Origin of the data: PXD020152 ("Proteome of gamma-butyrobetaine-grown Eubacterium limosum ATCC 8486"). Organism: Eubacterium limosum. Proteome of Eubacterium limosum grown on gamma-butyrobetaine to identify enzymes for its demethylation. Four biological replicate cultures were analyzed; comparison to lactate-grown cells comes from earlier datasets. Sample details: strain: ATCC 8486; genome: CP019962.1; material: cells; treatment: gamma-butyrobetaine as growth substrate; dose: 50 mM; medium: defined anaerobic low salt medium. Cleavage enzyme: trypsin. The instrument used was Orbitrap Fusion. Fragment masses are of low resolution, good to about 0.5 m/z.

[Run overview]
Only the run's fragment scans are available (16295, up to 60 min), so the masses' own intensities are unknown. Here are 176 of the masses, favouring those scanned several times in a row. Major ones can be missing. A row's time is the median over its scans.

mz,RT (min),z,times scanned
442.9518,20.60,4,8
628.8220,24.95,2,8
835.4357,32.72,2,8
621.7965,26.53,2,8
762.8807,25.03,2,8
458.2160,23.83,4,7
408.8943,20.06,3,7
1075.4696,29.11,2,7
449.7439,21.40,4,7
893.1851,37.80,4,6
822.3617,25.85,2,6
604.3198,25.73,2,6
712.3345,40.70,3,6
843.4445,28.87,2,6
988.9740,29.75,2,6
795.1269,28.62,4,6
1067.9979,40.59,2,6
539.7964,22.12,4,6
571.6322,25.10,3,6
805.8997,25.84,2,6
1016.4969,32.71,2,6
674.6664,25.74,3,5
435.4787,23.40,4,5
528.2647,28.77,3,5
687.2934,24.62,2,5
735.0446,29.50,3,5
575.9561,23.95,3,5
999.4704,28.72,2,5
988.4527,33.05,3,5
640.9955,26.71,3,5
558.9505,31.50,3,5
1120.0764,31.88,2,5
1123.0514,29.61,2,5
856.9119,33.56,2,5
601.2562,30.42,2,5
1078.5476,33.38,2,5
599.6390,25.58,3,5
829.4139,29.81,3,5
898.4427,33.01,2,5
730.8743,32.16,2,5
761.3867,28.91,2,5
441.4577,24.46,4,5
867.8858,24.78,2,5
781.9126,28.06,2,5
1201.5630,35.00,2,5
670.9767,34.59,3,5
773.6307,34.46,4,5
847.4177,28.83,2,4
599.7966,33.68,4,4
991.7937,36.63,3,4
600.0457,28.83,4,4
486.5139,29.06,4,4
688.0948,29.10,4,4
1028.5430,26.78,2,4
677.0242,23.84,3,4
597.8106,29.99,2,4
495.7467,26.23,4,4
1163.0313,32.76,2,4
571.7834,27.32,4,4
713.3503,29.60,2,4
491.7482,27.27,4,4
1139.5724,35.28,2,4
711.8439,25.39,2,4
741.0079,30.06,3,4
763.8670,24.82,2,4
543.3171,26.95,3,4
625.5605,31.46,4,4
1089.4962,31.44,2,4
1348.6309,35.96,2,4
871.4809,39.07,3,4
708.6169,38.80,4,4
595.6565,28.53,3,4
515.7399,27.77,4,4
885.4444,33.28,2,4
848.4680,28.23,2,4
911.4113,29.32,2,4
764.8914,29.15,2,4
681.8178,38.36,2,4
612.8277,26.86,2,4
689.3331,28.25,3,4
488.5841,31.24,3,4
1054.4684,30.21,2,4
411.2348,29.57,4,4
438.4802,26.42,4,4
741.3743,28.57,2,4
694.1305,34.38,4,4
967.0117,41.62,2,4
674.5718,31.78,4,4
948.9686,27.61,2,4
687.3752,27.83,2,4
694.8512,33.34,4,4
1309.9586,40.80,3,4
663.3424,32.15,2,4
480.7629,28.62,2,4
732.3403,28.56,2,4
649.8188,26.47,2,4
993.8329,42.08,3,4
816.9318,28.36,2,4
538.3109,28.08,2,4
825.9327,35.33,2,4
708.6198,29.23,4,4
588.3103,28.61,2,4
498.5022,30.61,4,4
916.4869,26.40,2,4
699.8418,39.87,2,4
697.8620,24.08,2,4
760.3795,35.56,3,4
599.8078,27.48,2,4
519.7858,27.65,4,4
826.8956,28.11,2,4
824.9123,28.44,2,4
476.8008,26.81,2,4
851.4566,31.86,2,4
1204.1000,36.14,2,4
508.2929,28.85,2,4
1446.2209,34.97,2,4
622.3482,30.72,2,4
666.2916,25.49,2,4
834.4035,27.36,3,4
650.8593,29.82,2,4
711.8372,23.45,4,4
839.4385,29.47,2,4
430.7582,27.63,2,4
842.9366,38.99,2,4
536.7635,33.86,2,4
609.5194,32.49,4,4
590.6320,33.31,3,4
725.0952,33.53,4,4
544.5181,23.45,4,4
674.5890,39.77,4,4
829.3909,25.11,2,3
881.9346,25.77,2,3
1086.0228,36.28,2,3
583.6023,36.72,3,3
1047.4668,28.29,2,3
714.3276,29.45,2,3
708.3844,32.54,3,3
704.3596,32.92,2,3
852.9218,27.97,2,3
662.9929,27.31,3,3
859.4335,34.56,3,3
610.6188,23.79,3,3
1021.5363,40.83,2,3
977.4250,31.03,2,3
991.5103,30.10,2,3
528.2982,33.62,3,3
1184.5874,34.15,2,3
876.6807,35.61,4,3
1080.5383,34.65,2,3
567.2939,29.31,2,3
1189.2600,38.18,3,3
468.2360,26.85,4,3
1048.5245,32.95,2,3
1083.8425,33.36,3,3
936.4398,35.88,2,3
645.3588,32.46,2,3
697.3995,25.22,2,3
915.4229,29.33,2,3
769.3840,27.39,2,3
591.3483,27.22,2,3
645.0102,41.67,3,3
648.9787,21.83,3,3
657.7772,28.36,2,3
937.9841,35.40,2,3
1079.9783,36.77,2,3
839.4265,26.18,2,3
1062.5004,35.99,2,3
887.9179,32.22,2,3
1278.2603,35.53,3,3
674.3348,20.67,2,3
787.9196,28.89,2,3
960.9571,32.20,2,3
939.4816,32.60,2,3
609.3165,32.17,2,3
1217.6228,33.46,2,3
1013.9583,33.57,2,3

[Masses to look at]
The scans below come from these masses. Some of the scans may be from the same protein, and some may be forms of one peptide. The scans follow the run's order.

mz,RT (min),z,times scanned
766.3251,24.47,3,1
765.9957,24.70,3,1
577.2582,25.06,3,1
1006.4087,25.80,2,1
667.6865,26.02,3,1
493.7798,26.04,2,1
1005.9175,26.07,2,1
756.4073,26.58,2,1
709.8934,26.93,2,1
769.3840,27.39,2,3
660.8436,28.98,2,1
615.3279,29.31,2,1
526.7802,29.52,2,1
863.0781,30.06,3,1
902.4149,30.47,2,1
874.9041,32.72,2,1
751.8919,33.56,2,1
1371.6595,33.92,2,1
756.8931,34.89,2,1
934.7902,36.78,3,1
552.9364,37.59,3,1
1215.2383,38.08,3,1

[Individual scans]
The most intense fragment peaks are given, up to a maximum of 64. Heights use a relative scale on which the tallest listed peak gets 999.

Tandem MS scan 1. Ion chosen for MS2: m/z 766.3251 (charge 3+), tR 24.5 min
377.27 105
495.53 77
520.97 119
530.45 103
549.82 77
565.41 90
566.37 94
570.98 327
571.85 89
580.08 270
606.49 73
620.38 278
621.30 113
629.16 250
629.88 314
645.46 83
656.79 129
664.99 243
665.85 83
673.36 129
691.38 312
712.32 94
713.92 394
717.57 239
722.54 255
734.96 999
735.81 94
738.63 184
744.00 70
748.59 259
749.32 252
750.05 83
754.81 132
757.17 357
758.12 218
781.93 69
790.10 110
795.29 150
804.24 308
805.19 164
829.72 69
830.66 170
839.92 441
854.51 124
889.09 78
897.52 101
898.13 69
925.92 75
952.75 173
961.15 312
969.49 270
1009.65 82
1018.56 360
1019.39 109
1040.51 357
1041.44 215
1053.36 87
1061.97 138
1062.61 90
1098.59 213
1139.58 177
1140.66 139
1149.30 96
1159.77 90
Peptide: EREGDNDENVVADYADQN(+0.98)SR
Est. probability: 0.90
Other contenders: EREGDNDENVVADYADQ(+0.98)NSR [0.05]
Source protein: Amidophosphoribosyltransferase (B2M23_19160, A0AAC9W4N7)
Fragment ions (best match): 377.27 -> y3 | 520.97 -> y9²⁺ | 530.45 -> b9²⁺ | 580.08 -> b10²⁺ | 620.38 -> y5 | 621.30 -> y5 isotope | 664.99 -> b12²⁺ | 673.36 -> y6-H2O or a6 | 691.38 -> y6 | 722.54 -> b13²⁺ | 804.24 -> b14²⁺ | 854.51 -> y7 | 961.15 -> b17²⁺ | 969.49 -> y8 | 1009.65 -> b18-H2O²⁺ | 1018.56 -> b18²⁺ | 1040.51 -> y9 | 1061.97 -> b19²⁺ | 1139.58 -> y10 | 1140.66 -> y10 isotope

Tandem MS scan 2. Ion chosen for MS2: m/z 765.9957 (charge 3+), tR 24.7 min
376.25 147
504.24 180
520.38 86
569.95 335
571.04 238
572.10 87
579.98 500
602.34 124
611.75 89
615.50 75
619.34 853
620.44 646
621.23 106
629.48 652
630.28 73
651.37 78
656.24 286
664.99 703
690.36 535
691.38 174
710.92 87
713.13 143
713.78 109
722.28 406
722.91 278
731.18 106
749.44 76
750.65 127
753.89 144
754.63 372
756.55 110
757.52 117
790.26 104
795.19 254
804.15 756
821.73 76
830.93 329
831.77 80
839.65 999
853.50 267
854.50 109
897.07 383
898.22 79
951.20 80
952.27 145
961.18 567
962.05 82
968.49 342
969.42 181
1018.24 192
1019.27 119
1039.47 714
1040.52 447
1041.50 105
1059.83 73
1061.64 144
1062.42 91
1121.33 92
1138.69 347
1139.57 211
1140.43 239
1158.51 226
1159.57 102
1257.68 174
Against scan 1, the neutral mass is about 0.99 Da lighter. Recurring here: scan 1's b10²⁺, b12²⁺, b13²⁺, b14²⁺, b17²⁺, b18²⁺ and b19²⁺.
Peptide: EREGDNDENVVADYADQNSR
Est. probability: 0.99
Source protein: Amidophosphoribosyltransferase (B2M23_19160, A0AAC9W4N7)
Fragment ions: 376.25 -> y3 | 504.24 -> y4 | 520.38 -> y9²⁺ | 569.95 -> y10²⁺ | 579.98 -> b10²⁺ | 602.34 -> y5-NH3 | 619.34 -> y5 | 629.48 -> b11²⁺ | 664.99 -> b12²⁺ | 690.36 -> y6 | 691.38 -> y6 isotope | 722.28 -> b13²⁺ | 804.15 -> b14²⁺ | 839.65 -> b15²⁺ | 853.50 -> y7 | 854.50 -> y7 isotope | 897.07 -> b16²⁺ | 961.18 -> b17²⁺ | 968.49 -> y8 | 969.42 -> y8 isotope | 1018.24 -> b18²⁺ | 1039.47 -> y9 | 1040.52 -> y9 isotope | 1061.64 -> b19²⁺ | 1138.69 -> y10 | 1139.57 -> y10 isotope | 1158.51 -> b10 | 1159.57 -> b10 isotope | 1257.68 -> b11

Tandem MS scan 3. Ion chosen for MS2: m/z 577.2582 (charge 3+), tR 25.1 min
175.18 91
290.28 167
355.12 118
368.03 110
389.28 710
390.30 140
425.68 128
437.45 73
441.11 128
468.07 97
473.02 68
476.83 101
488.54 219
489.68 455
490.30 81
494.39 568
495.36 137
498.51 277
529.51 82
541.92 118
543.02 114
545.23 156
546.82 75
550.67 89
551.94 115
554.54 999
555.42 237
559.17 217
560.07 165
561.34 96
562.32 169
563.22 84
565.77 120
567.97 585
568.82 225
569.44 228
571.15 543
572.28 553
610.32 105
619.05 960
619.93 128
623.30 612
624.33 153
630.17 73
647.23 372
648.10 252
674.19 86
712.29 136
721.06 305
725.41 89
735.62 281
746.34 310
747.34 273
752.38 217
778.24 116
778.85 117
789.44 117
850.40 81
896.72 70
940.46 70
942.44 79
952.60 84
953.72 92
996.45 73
Peptide: RGGMAVYDQEEGFDR
Est. probability: 0.99
Source protein: Amidophosphoribosyltransferase (B2M23_19160, A0AAC9W4N7)
Fragment ions: 175.18 -> y1 | 290.28 -> y2 | 425.68 -> b8²⁺ | 437.45 -> y3 | 441.11 -> y7²⁺ | 489.68 -> b9²⁺ | 494.39 -> y4 | 495.36 -> y4 isotope | 498.51 -> y8²⁺ | 554.54 -> b10²⁺ | 572.28 -> b6 | 619.05 -> b11²⁺ | 623.30 -> y5 | 624.33 -> y5 isotope | 647.23 -> b12²⁺ | 721.06 -> b13²⁺ | 752.38 -> y6 | 850.40 -> b8

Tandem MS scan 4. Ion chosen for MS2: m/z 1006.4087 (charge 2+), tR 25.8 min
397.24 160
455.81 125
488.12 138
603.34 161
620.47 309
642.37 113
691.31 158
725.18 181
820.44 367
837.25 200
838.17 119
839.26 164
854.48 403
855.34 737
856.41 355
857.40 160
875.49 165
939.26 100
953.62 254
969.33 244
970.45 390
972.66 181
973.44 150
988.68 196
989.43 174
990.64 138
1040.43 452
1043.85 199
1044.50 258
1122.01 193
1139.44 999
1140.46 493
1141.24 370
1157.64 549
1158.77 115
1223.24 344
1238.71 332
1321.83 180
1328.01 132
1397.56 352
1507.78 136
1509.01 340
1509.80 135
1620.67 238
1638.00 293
Compared with scan 1, this peptide measures about 285.15 Da lighter. Shared peaks include that scan's y5, y6, y7, y8, y9 and y10.
Peptide: EGDNDENVVADYADQN(+0.98)SR
Est. probability: 0.65
Other contenders: EGDNDENVVADYADQ(+0.98)NSR [0.20]
Source protein: Amidophosphoribosyltransferase (B2M23_19160, A0AAC9W4N7)
Fragment ions (best match): 603.34 -> y5-NH3 | 620.47 -> y5 | 642.37 -> b6-H2O | 691.31 -> y6 | 854.48 -> y7 | 855.34 -> b8-H2O | 856.41 -> b8-H2O isotope | 969.33 -> y8 | 972.66 -> b9 | 1040.43 -> y9 | 1139.44 -> y10 | 1140.46 -> y10 isotope | 1238.71 -> y11 | 1321.83 -> b12 | 1507.78 -> b14

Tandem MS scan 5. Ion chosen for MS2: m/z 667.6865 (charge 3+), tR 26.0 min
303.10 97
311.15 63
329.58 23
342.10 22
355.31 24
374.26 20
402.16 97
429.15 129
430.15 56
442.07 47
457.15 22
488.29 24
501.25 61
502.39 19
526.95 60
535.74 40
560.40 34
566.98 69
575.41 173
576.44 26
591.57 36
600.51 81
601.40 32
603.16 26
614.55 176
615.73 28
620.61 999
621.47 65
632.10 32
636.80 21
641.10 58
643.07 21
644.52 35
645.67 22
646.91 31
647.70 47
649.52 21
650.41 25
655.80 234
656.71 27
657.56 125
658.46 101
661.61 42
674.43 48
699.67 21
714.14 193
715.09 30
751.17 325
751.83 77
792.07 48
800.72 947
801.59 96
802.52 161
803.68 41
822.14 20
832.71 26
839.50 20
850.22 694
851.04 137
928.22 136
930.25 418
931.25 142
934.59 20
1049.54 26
Peptide: AAC(+57.02)VVRPQSTEQVSEVLK
Est. probability: 0.99
Source protein: FAD-binding oxidoreductase (B2M23_12015, A0AAC9QUX5)
Fragment ions: 303.10 -> b3 | 402.16 -> b4 | 488.29 -> y4 | 501.25 -> b5 | 502.39 -> b5 isotope | 535.74 -> b10²⁺ | 560.40 -> y10²⁺ | 575.41 -> y5 | 576.44 -> y5 isotope | 600.51 -> b11²⁺ | 620.61 -> y16³⁺ | 655.80 -> b12-NH3²⁺ or b12-H2O²⁺ | 657.56 -> b6 or y6-NH3 | 674.43 -> y6 | 714.14 -> b13²⁺ | 751.17 -> y13²⁺ | 800.72 -> y14²⁺ | 802.52 -> y7 | 803.68 -> y7 isotope | 822.14 -> b15²⁺ | 850.22 -> y15²⁺ | 928.22 -> b17²⁺ | 930.25 -> y16²⁺

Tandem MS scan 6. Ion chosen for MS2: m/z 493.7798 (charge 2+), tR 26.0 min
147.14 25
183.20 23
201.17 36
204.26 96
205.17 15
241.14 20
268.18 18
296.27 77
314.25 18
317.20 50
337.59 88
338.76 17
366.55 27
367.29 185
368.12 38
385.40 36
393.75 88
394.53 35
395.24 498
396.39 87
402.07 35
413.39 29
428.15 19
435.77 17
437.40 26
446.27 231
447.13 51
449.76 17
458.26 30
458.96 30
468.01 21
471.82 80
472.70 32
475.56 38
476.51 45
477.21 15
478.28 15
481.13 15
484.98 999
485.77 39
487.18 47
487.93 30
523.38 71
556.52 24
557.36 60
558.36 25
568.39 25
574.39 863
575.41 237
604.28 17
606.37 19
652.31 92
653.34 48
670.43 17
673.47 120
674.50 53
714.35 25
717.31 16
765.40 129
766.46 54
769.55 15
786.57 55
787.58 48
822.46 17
Peptide: EALVQELGK
Est. probability: 0.99
Source protein: FAD-binding oxidoreductase (B2M23_12015, A0AAC9QUX5)
Fragment ions: 147.14 -> y1 | 183.20 -> b2-H2O | 201.17 -> b2 | 204.26 -> y2 | 296.27 -> b3-H2O | 317.20 -> y3 | 337.59 -> y6²⁺ | 393.75 -> y7²⁺ | 395.24 -> b4-H2O | 396.39 -> b4-H2O isotope | 413.39 -> b4 | 446.27 -> y4 | 447.13 -> y4 isotope | 484.98 -> precursor-H2O²⁺ | 523.38 -> b5-H2O | 557.36 -> y5-NH3 | 558.36 -> y5-NH3 isotope | 574.39 -> y5 | 575.41 -> y5 isotope | 652.31 -> b6-H2O | 670.43 -> b6 | 673.47 -> y6 | 674.50 -> y6 isotope | 765.40 -> b7-H2O | 786.57 -> y7

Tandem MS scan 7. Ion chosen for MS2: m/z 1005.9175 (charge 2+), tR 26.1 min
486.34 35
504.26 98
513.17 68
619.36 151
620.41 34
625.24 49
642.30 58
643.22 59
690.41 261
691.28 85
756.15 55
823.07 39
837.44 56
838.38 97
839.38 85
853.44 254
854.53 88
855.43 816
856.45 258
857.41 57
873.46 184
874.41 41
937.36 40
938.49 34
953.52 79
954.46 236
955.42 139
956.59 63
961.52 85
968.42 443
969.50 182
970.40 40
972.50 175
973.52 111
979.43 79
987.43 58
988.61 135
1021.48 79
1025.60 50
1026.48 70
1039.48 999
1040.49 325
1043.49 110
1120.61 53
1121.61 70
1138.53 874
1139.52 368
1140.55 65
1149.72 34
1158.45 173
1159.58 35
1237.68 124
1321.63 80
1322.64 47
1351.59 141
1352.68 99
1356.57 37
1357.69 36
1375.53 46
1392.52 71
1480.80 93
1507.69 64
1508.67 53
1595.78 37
Against scan 2, this peptide measures about 285.14 Da lighter. Recurring here: that scan's y4, y5, y6, y7, y8, y9 and y10. Shifted by that mass: scan 2's b10 to 873.46 (b8 here), b11 to 972.50 (b9 here).
Peptide: EGDNDENVVADYADQNSR
Est. probability: 0.99
Source protein: Amidophosphoribosyltransferase (B2M23_19160, A0AAC9W4N7)
Fragment ions: 486.34 -> y4-H2O | 504.26 -> y4 | 513.17 -> b5-H2O | 619.36 -> y5 | 620.41 -> y5 isotope | 642.30 -> b6-H2O | 643.22 -> b6-NH3 | 690.41 -> y6 | 691.28 -> y6 isotope | 756.15 -> b7-H2O | 853.44 -> y7 | 854.53 -> y7 isotope | 855.43 -> y15²⁺ or b8-H2O | 873.46 -> b8 | 874.41 -> b8 isotope | 954.46 -> b9-H2O | 968.42 -> y8 | 969.50 -> y8 isotope | 972.50 -> b9 | 973.52 -> b9 isotope | 1021.48 -> y9-H2O | 1025.60 -> b10-H2O | 1026.48 -> b10-NH3 | 1039.48 -> y9 | 1040.49 -> y9 isotope | 1043.49 -> b10 | 1120.61 -> y10-H2O | 1121.61 -> y10-NH3 | 1138.53 -> y10 | 1139.52 -> y10 isotope | 1158.45 -> b11 | 1159.58 -> b11 isotope | 1237.68 -> y11 | 1321.63 -> b12 | 1322.64 -> b12 isotope | 1351.59 -> y12 | 1352.68 -> y12 isotope | 1375.53 -> b13-NH3 | 1392.52 -> b13 | 1480.80 -> y13 | 1507.69 -> b14 | 1508.67 -> b14 isotope | 1595.78 -> y14

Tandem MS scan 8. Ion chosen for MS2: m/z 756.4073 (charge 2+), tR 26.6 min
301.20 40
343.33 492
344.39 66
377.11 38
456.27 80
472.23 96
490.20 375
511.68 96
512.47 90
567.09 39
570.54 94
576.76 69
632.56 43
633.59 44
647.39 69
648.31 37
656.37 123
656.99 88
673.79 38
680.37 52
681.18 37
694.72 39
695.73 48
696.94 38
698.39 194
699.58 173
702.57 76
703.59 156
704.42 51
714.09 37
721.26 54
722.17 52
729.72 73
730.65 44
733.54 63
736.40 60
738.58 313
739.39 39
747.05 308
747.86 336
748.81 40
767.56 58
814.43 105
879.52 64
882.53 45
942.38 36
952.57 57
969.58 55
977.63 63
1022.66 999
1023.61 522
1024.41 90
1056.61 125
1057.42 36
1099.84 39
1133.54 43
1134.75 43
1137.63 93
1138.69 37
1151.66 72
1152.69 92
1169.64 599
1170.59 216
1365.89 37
Peptide: LSSSDPNLQNIPVK
Est. probability: 0.99
Source protein: DNA polymerase I (polA, A0AAC9W3V8)
Fragment ions: 343.33 -> y3 | 456.27 -> y4 | 472.23 -> b5-H2O | 490.20 -> b5 | 511.68 -> y9²⁺ | 570.54 -> y5 | 656.37 -> y12²⁺ | 680.37 -> y6-H2O | 698.39 -> y6 | 747.86 -> precursor-H2O²⁺ | 814.43 -> b8 | 942.38 -> b9 | 1022.66 -> y9 | 1023.61 -> y9 isotope | 1056.61 -> b10 | 1057.42 -> b10 isotope | 1137.63 -> y10 | 1138.69 -> y10 isotope | 1151.66 -> b11-H2O | 1152.69 -> b11-NH3 | 1169.64 -> b11 | 1170.59 -> b11 isotope | 1365.89 -> b13

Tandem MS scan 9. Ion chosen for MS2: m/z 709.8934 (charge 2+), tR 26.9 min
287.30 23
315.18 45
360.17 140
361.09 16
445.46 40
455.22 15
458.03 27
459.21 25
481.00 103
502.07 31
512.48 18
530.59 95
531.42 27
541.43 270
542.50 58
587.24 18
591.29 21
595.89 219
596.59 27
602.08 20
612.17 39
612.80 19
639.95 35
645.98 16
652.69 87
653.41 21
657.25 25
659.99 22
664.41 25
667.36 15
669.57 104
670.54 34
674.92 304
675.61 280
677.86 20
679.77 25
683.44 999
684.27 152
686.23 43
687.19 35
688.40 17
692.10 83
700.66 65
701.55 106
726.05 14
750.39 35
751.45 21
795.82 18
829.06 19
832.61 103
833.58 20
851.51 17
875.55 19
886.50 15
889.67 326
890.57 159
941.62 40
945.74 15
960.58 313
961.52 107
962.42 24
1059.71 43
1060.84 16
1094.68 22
Peptide: DIMVAGYKPAVVR
Est. probability: 0.99
Source protein: FAD-binding oxidoreductase (B2M23_12015, A0AAC9QUX5)
Fragment ions: 360.17 -> b3 | 361.09 -> b3 isotope | 445.46 -> y8²⁺ | 481.00 -> y9²⁺ | 530.59 -> y10²⁺ | 541.43 -> y5 | 542.50 -> y5 isotope | 595.89 -> y11²⁺ | 652.69 -> y12²⁺ | 669.57 -> y6 | 670.54 -> y6 isotope | 750.39 -> b7 | 751.45 -> b7 isotope | 832.61 -> y7 | 833.58 -> y7 isotope | 889.67 -> y8 | 890.57 -> y8 isotope | 960.58 -> y9 | 961.52 -> y9 isotope | 1059.71 -> y10 | 1060.84 -> y10 isotope

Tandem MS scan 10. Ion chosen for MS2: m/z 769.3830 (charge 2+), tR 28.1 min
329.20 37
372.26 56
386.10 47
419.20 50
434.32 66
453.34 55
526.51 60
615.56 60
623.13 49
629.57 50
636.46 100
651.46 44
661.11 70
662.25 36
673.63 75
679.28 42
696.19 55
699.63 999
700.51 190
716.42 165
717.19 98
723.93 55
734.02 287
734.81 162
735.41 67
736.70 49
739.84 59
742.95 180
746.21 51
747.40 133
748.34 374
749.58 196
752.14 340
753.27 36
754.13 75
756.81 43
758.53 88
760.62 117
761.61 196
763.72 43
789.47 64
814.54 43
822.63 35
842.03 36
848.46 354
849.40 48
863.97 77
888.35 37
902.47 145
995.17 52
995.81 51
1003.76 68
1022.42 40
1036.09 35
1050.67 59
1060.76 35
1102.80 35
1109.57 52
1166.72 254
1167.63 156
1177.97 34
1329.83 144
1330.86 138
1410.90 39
Peptide: AHYGNFVLTTVC(+57.02)R
Est. probability: 0.99
Source protein: Amidophosphoribosyltransferase (B2M23_19160, A0AAC9W4N7)
Fragment ions: 372.26 -> b3 | 434.32 -> y3 | 526.51 -> b5-NH3 | 636.46 -> y5 | 734.02 -> y12²⁺ | 760.62 -> precursor-H2O²⁺ | 789.47 -> b7 | 848.46 -> y7 | 849.40 -> y7 isotope | 902.47 -> b8 | 995.81 -> y8 | 1003.76 -> b9 | 1109.57 -> y9 | 1166.72 -> y10 | 1167.63 -> y10 isotope | 1329.83 -> y11 | 1330.86 -> y11 isotope

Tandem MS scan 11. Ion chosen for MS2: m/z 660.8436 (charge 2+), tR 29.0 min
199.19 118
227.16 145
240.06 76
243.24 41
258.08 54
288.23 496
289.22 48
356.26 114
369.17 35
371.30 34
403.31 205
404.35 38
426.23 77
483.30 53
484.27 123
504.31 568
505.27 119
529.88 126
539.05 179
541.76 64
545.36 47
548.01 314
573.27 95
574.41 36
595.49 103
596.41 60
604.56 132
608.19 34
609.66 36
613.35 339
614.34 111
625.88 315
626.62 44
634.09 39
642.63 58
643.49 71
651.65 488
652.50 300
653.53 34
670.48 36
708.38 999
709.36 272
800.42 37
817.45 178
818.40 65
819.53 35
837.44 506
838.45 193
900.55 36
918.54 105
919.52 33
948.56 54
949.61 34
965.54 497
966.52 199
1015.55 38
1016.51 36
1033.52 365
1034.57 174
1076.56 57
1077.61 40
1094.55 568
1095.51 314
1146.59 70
Peptide: LLEQEGFTDLR
Est. probability: 0.99
Source protein: Rhodanese-like domain-containing protein (B2M23_06705, A0AAC9W2U4)
Fragment ions: 199.19 -> a2 | 227.16 -> b2 | 288.23 -> y2 | 356.26 -> b3 | 403.31 -> y3 | 404.35 -> y3 isotope | 483.30 -> y8²⁺ | 484.27 -> b4 | 504.31 -> y4 | 505.27 -> y4 isotope | 548.01 -> y9²⁺ | 595.49 -> y10-H2O²⁺ or b5-H2O | 604.56 -> y10²⁺ | 613.35 -> b5 | 614.34 -> b5 isotope | 651.65 -> precursor-H2O²⁺ | 670.48 -> b6 | 708.38 -> y6 | 709.36 -> y6 isotope | 800.42 -> b7-NH3 | 817.45 -> b7 | 818.40 -> b7 isotope | 837.44 -> y7 | 838.45 -> y7 isotope | 900.55 -> b8-H2O | 918.54 -> b8 | 919.52 -> b8 isotope | 948.56 -> y8-NH3 | 949.61 -> y8-NH3 isotope | 965.54 -> y8 | 966.52 -> y8 isotope | 1015.55 -> b9-H2O | 1033.52 -> b9 | 1034.57 -> b9 isotope | 1076.56 -> y9-H2O | 1094.55 -> y9 | 1095.51 -> y9 isotope | 1146.59 -> b10

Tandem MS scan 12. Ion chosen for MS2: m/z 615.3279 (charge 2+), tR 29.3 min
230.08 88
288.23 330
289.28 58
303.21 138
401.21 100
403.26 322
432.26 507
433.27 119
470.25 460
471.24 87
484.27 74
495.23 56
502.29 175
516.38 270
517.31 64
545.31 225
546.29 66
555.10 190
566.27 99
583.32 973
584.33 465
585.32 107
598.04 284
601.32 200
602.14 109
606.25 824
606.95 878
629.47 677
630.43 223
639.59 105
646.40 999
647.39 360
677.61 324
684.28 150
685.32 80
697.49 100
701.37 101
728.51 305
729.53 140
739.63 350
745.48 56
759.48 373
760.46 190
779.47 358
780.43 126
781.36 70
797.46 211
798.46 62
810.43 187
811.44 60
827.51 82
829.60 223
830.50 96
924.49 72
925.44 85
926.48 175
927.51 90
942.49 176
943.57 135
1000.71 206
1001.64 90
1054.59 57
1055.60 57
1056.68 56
Peptide: NDGNTVLLDIR
Est. probability: 0.99
Source protein: Rhodanese-like domain-containing protein (B2M23_06705, A0AAC9W2U4)
Fragment ions: 230.08 -> b2 | 288.23 -> y2 | 401.21 -> b4 | 403.26 -> y3 | 484.27 -> b5-H2O | 502.29 -> b5 | 516.38 -> y4 | 517.31 -> y4 isotope | 583.32 -> b6-H2O | 584.33 -> b6-H2O isotope | 601.32 -> b6 | 606.25 -> precursor-H2O²⁺ | 629.47 -> y5 | 630.43 -> y5 isotope | 728.51 -> y6 | 729.53 -> y6 isotope | 810.43 -> b8-NH3 | 811.44 -> b8-NH3 isotope | 827.51 -> b8 | 829.60 -> y7 | 830.50 -> y7 isotope | 924.49 -> b9-H2O | 925.44 -> b9-NH3 | 942.49 -> b9 | 943.57 -> y8 | 1000.71 -> y9 | 1001.64 -> y9 isotope | 1055.60 -> b10

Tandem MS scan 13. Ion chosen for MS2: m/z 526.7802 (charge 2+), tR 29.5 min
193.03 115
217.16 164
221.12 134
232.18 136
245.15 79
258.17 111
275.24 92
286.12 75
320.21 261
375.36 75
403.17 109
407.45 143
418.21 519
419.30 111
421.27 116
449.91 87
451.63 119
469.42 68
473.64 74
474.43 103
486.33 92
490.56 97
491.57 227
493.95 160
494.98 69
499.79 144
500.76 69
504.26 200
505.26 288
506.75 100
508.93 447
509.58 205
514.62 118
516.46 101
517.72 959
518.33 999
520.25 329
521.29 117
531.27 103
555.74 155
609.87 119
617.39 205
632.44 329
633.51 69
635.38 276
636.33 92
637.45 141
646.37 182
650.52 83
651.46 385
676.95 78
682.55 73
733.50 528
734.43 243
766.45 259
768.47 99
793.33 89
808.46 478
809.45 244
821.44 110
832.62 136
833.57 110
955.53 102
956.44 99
Peptide: GYVTTIWGR
Est. probability: 0.99
Source protein: DNA polymerase I (polA, A0AAC9W3V8)
Fragment ions: 221.12 -> b2 | 232.18 -> y2 | 320.21 -> b3 | 403.17 -> b4-H2O | 418.21 -> y3 | 419.30 -> y3 isotope | 421.27 -> b4 | 504.26 -> b5-H2O | 517.72 -> precursor-H2O²⁺ | 531.27 -> y4 | 617.39 -> b6-H2O | 632.44 -> y5 | 633.51 -> y5 isotope | 635.38 -> b6 | 636.33 -> b6 isotope | 733.50 -> y6 | 734.43 -> y6 isotope | 821.44 -> b7 | 832.62 -> y7

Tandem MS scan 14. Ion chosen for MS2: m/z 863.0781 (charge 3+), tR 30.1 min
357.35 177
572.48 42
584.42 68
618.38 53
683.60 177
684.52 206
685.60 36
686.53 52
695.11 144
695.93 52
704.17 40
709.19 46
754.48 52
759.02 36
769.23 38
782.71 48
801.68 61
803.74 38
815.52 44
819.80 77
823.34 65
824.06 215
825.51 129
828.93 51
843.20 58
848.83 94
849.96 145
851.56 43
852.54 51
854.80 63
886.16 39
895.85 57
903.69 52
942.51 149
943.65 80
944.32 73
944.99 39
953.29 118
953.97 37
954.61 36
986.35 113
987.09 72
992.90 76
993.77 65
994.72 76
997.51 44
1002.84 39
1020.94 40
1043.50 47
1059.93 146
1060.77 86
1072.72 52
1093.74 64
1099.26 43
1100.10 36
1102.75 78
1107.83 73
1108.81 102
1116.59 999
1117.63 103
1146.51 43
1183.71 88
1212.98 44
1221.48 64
Peptide: DKMEIHNEFEDQEC(+57.02)VVNIPLK
Est. probability: 0.99
Source protein: Rhodanese-like domain-containing protein (B2M23_06705, A0AAC9W2U4)
Fragment ions: 357.35 -> y3 | 584.42 -> y5 | 683.60 -> y6 | 695.11 -> b11²⁺ | 754.48 -> b6 | 759.02 -> b12²⁺ | 782.71 -> y7 | 942.51 -> y8 | 943.65 -> y8 isotope | 953.29 -> b15²⁺ | 986.35 -> y16²⁺ | 997.51 -> b8 | 1059.93 -> b17²⁺

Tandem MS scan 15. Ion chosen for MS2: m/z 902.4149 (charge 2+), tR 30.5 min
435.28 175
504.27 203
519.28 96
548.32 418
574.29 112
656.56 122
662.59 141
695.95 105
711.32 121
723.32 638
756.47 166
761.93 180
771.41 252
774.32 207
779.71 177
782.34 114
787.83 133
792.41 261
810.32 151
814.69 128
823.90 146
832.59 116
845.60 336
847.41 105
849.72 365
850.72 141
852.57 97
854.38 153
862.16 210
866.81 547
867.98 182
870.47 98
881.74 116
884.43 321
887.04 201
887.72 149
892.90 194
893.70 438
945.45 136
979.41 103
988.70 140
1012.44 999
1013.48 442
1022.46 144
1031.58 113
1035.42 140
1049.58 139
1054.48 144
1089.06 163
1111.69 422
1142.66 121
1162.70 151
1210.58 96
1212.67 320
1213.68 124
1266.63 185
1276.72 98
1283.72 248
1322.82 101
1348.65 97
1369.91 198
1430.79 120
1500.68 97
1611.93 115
Peptide: SGTQFATVDDAYIMER
Est. probability: 0.99
Source protein: DNA polymerase I (polA, A0AAC9W3V8)
Fragment ions: 435.28 -> y3 | 504.27 -> b5-NH3 | 548.32 -> y4 | 574.29 -> b6-H2O | 711.32 -> y5 | 774.32 -> b8-H2O | 782.34 -> y6 | 792.41 -> b8 | 893.70 -> precursor-H2O²⁺ | 1012.44 -> y8 | 1013.48 -> y8 isotope | 1022.46 -> b10 | 1111.69 -> y9 | 1212.67 -> y10 | 1213.68 -> y10 isotope | 1266.63 -> y11-NH3 | 1283.72 -> y11 | 1369.91 -> b13 | 1430.79 -> y12 | 1500.68 -> b14 | 1611.93 -> b15-H2O

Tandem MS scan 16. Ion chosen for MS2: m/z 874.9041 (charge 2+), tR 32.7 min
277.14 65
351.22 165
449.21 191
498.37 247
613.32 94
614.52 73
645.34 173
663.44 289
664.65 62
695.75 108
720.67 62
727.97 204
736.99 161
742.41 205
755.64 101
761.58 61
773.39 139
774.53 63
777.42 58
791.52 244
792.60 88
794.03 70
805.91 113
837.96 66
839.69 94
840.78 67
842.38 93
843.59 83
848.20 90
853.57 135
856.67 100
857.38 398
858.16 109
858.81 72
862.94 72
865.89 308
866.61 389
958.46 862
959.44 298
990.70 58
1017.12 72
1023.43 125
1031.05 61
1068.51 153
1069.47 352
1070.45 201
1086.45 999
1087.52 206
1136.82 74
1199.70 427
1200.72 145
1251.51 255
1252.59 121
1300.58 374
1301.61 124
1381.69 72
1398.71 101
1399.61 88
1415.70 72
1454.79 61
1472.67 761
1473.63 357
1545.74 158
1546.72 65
Peptide: YLGDTIQSEEDFFGK
Est. probability: 0.99
Source protein: DNA polymerase I (polA, A0AAC9W3V8)
Fragment ions: 277.14 -> b2 | 351.22 -> y3 | 449.21 -> b4 | 498.37 -> y4 | 613.32 -> y5 | 645.34 -> b6-H2O | 663.44 -> b6 | 727.97 -> y13-H2O²⁺ | 736.99 -> y13²⁺ | 742.41 -> y6 | 773.39 -> b7-H2O | 791.52 -> b7 | 792.60 -> b7 isotope | 865.89 -> precursor-H2O²⁺ | 958.46 -> y8 | 959.44 -> y8 isotope | 1068.51 -> y9-H2O | 1069.47 -> y9-NH3 | 1070.45 -> y9-NH3 isotope | 1086.45 -> y9 | 1087.52 -> y9 isotope | 1199.70 -> y10 | 1200.72 -> y10 isotope | 1251.51 -> b11 | 1252.59 -> b11 isotope | 1300.58 -> y11 | 1301.61 -> y11 isotope | 1381.69 -> b12-NH3 | 1398.71 -> b12 | 1399.61 -> b12 isotope | 1415.70 -> y12 | 1454.79 -> y13-H2O | 1472.67 -> y13 | 1473.63 -> y13 isotope | 1545.74 -> b13 | 1546.72 -> b13 isotope

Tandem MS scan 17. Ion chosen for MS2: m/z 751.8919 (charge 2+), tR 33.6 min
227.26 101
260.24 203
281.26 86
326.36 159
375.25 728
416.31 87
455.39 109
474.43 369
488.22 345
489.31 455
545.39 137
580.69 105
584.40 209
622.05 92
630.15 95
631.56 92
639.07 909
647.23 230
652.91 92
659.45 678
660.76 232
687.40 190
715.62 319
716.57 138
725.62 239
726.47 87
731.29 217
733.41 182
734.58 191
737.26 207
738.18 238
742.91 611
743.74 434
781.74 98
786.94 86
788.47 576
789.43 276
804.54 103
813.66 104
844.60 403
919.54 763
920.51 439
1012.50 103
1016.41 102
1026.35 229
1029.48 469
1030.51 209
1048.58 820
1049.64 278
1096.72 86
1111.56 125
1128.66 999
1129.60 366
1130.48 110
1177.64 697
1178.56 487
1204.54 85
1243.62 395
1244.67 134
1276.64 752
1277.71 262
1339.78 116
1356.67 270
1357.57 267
Peptide: LLVEEMENAVDLK
Est. probability: 0.99
Source protein: DNA polymerase I (polA, A0AAC9W3V8)
Fragment ions: 227.26 -> b2 | 260.24 -> y2 | 326.36 -> b3 | 375.25 -> y3 | 455.39 -> b4 | 474.43 -> y4 | 545.39 -> y5 | 584.40 -> b5 | 639.07 -> y11²⁺ | 659.45 -> y6 | 687.40 -> a6 | 742.91 -> precursor-H2O²⁺ | 788.47 -> y7 | 789.43 -> y7 isotope | 844.60 -> b7 | 919.54 -> y8 | 920.51 -> y8 isotope | 1012.50 -> b9-NH3 | 1029.48 -> b9 | 1048.58 -> y9 | 1049.64 -> y9 isotope | 1111.56 -> b10-NH3 | 1128.66 -> b10 | 1129.60 -> b10 isotope | 1177.64 -> y10 | 1178.56 -> y10 isotope | 1243.62 -> b11 | 1244.67 -> b11 isotope | 1276.64 -> y11 | 1277.71 -> y11 isotope | 1339.78 -> b12-NH3 | 1356.67 -> b12 | 1357.57 -> b12 isotope

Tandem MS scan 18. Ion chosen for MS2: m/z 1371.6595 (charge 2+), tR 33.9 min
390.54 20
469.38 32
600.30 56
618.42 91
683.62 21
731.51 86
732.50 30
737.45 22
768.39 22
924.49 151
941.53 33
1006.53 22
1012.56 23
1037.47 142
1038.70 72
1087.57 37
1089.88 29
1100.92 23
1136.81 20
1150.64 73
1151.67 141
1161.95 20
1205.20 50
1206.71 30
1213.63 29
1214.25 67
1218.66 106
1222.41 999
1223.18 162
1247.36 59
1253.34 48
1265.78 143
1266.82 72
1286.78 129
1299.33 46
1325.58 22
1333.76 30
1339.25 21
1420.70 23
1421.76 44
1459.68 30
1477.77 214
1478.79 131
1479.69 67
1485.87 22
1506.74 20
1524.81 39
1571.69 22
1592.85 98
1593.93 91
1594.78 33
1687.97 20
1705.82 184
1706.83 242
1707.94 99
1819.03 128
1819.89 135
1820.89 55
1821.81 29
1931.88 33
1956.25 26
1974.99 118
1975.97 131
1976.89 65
Peptide: GIEPQQDGVILDGSDMNEIIEVNEK
Est. probability: 0.99
Source protein: FAD-binding oxidoreductase (B2M23_12015, A0AAC9QUX5)
Fragment ions: 600.30 -> y5-H2O | 618.42 -> y5 | 731.51 -> y6 | 732.50 -> y6 isotope | 768.39 -> b7 | 924.49 -> b9 | 1037.47 -> b10 | 1087.57 -> y9 | 1150.64 -> b11 | 1218.66 -> y10 | 1222.41 -> y22²⁺ | 1265.78 -> b12 | 1266.82 -> b12 isotope | 1286.78 -> y23²⁺ | 1333.76 -> y11 | 1420.70 -> y12 | 1459.68 -> y13-H2O | 1477.77 -> y13 | 1478.79 -> y13 isotope | 1506.74 -> b15-H2O | 1524.81 -> b15 | 1592.85 -> y14 | 1593.93 -> y14 isotope | 1687.97 -> y15-H2O | 1705.82 -> y15 | 1706.83 -> y15 isotope | 1819.03 -> y16 | 1819.89 -> y16 isotope | 1974.99 -> y18 | 1975.97 -> y18 isotope

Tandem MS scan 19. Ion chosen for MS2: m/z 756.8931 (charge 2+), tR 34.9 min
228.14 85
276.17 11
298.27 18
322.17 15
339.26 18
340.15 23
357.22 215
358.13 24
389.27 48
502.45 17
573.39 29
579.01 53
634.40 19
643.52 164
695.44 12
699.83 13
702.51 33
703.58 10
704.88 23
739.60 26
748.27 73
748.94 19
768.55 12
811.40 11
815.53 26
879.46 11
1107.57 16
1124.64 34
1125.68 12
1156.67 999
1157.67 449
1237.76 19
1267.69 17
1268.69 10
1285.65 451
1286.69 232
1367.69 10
Peptide: NIEPDELEALLEK
Est. probability: 0.99
Source protein: Rhodanese-like domain-containing protein (B2M23_06705, A0AAC9W2U4)
Fragment ions: 228.14 -> b2 | 276.17 -> y2 | 340.15 -> b3-NH3 | 357.22 -> b3 | 358.13 -> b3 isotope | 389.27 -> y3 | 573.39 -> y5 | 579.01 -> y10²⁺ | 643.52 -> y11²⁺ | 702.51 -> y6 | 703.58 -> y6 isotope | 811.40 -> b7 | 815.53 -> y7 | 1107.57 -> b10-NH3 | 1124.64 -> b10 | 1125.68 -> b10 isotope | 1156.67 -> y10 | 1157.67 -> y10 isotope | 1267.69 -> y11-H2O | 1285.65 -> y11 | 1286.69 -> y11 isotope

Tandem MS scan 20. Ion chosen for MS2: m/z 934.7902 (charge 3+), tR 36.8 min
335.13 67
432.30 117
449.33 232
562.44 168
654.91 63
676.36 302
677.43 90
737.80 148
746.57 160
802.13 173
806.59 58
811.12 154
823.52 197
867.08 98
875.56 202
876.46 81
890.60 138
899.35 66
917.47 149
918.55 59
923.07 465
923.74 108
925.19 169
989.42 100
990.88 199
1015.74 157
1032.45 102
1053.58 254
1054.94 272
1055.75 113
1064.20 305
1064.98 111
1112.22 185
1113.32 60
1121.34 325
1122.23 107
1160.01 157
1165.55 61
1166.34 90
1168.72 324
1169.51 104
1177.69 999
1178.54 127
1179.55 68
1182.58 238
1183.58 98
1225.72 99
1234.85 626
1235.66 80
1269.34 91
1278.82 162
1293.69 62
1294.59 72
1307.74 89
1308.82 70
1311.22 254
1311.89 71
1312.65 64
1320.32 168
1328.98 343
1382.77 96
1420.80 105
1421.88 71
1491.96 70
Peptide: KIETLTSEIYELAEEDDFNINSTK
Est. probability: 0.99
Source protein: DNA polymerase I (polA, A0AAC9W3V8)
Fragment ions: 335.13 -> y3 | 432.30 -> y4-NH3 | 449.33 -> y4 | 562.44 -> y5 | 676.36 -> y6 | 677.43 -> y6 isotope | 746.57 -> b13²⁺ | 802.13 -> b14-H2O²⁺ | 806.59 -> y7-NH3 | 811.12 -> b14²⁺ | 823.52 -> y7 | 875.56 -> b15²⁺ | 990.88 -> b17²⁺ | 1015.74 -> y17²⁺ or b9 | 1053.58 -> y9 | 1064.20 -> b18²⁺ | 1112.22 -> b19-H2O²⁺ | 1121.34 -> b19²⁺ | 1165.55 -> y10-NH3 | 1166.34 -> y20²⁺ | 1168.72 -> b20-H2O²⁺ | 1177.69 -> b20²⁺ | 1182.58 -> y10 | 1183.58 -> y10 isotope | 1225.72 -> b21-H2O²⁺ | 1234.85 -> b21²⁺ | 1269.34 -> b22-H2O²⁺ | 1293.69 -> y11-H2O | 1294.59 -> y11-NH3 | 1307.74 -> b11 | 1308.82 -> b11 isotope | 1328.98 -> b23²⁺ | 1382.77 -> y12 | 1420.80 -> b12 | 1421.88 -> b12 isotope | 1491.96 -> b13

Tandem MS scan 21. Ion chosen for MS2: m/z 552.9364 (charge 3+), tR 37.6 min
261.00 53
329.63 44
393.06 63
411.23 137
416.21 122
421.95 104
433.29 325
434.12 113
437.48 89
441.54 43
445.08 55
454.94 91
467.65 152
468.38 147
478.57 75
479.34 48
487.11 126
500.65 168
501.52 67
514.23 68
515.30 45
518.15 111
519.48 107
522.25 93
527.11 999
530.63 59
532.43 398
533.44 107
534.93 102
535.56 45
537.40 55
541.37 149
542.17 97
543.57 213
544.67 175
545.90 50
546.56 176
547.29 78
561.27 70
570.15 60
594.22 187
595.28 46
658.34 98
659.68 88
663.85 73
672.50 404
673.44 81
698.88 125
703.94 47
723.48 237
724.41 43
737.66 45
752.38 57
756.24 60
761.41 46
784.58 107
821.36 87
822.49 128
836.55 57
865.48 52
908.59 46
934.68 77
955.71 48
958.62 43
Peptide: C(+57.02)GTPLEYLEGYLNK
Est. probability: 0.90
Source protein: FAD-binding oxidoreductase (B2M23_12015, A0AAC9QUX5)
Fragment ions: 411.23 -> b7²⁺ | 416.21 -> b4 | 467.65 -> b8²⁺ | 500.65 -> y8²⁺ | 532.43 -> b9²⁺ | 537.40 -> y4 | 594.22 -> y5 | 595.28 -> y5 isotope | 658.34 -> b6 | 698.88 -> b12²⁺ | 723.48 -> y6 | 724.41 -> y6 isotope | 821.36 -> b7 | 836.55 -> y7

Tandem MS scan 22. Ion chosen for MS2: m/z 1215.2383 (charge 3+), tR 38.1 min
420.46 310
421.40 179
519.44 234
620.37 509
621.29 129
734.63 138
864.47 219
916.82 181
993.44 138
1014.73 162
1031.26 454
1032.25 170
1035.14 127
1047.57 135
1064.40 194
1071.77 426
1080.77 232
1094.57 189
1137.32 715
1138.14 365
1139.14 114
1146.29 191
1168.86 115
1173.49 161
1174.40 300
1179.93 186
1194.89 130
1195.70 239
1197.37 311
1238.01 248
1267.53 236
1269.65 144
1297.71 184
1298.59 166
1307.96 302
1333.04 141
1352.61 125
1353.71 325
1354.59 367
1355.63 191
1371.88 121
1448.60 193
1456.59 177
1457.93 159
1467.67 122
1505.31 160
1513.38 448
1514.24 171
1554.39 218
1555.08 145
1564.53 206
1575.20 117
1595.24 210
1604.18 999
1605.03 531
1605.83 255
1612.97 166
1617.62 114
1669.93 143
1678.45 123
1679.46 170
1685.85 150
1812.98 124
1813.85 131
Peptide: ILSDDGEGDEPVAASDIQYTTIGTTTEMITVMNR
Est. probability: 0.90
Source protein: DNA polymerase I (polA, A0AAC9W3V8)
Fragment ions: 420.46 -> y3 | 519.44 -> y4 | 620.37 -> y5 | 621.29 -> y5 isotope | 864.47 -> y7 | 916.82 -> y16²⁺ | 993.44 -> y8 | 1031.26 -> b10 | 1032.25 -> b10 isotope | 1080.77 -> b21-H2O²⁺ | 1094.57 -> y9 | 1137.32 -> b22-H2O²⁺ | 1146.29 -> b22²⁺ | 1173.49 -> y21²⁺ | 1195.70 -> y10 | 1353.71 -> y12 | 1371.88 -> y25²⁺ | 1456.59 -> b15 | 1457.93 -> y27²⁺ | 1554.39 -> b30-H2O²⁺ | 1604.18 -> b31-H2O²⁺ | 1612.97 -> b31²⁺ | 1678.45 -> b32²⁺ | 1812.98 -> b18 | 1813.85 -> b18 isotope

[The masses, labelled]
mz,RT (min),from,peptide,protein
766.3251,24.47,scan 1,EREGDNDENVVADYADQN(+0.98)SR (site uncertain),Amidophosphoribosyltransferase (A0AAC9W4N7)
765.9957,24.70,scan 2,EREGDNDENVVADYADQNSR,Amidophosphoribosyltransferase (A0AAC9W4N7)
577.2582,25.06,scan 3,RGGMAVYDQEEGFDR,Amidophosphoribosyltransferase (A0AAC9W4N7)
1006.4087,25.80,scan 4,EGDNDENVVADYADQN(+0.98)SR (site uncertain),Amidophosphoribosyltransferase (A0AAC9W4N7)
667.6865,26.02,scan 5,AAC(+57.02)VVRPQSTEQVSEVLK,FAD-binding oxidoreductase (A0AAC9QUX5)
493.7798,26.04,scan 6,EALVQELGK,FAD-binding oxidoreductase (A0AAC9QUX5)
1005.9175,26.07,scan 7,EGDNDENVVADYADQNSR,Amidophosphoribosyltransferase (A0AAC9W4N7)
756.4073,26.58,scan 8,LSSSDPNLQNIPVK,polA
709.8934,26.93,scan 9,DIMVAGYKPAVVR,FAD-binding oxidoreductase (A0AAC9QUX5)
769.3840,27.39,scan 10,AHYGNFVLTTVC(+57.02)R,Amidophosphoribosyltransferase (A0AAC9W4N7)
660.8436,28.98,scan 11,LLEQEGFTDLR,Rhodanese-like domain-containing protein (A0AAC9W2U4)
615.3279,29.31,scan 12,NDGNTVLLDIR,Rhodanese-like domain-containing protein (A0AAC9W2U4)
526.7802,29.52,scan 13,GYVTTIWGR,polA
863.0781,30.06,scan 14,DKMEIHNEFEDQEC(+57.02)VVNIPLK,Rhodanese-like domain-containing protein (A0AAC9W2U4)
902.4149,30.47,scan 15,SGTQFATVDDAYIMER,polA
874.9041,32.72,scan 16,YLGDTIQSEEDFFGK,polA
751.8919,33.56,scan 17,LLVEEMENAVDLK,polA
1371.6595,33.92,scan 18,GIEPQQDGVILDGSDMNEIIEVNEK,FAD-binding oxidoreductase (A0AAC9QUX5)
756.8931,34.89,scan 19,NIEPDELEALLEK,Rhodanese-like domain-containing protein (A0AAC9W2U4)
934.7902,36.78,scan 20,KIETLTSEIYELAEEDDFNINSTK,polA
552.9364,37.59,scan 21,C(+57.02)GTPLEYLEGYLNK,FAD-binding oxidoreductase (A0AAC9QUX5)
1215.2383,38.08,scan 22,ILSDDGEGDEPVAASDIQYTTIGTTTEMITVMNR,polA

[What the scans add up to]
- Scans 1, 2, 3, 4, 7 and 10: 4 peptides of Amidophosphoribosyltransferase (B2M23_19160, A0AAC9W4N7). These scans cover residues 31-45, 87-99 and 404-423 of its 469 residues.
- Scans 5, 6, 9, 18 and 21: 5 peptides of FAD-binding oxidoreductase (B2M23_12015, A0AAC9QUX5). These scans cover residues 4-12, 51-68, 89-113, 121-134 and 249-261 of its 476 residues.
- Scans 8, 13, 15, 16, 17, 20 and 22: 7 peptides of DNA polymerase I (polA, A0AAC9W3V8). These scans cover residues 154-169, 285-318, 422-436, 518-541, 625-638, 770-778 and 856-868 of its 885 residues.
- Scans 11, 12, 14 and 19: 4 peptides of Rhodanese-like domain-containing protein (B2M23_06705, A0AAC9W2U4). These scans cover residues 7-51 and 84-94 of its 109 residues.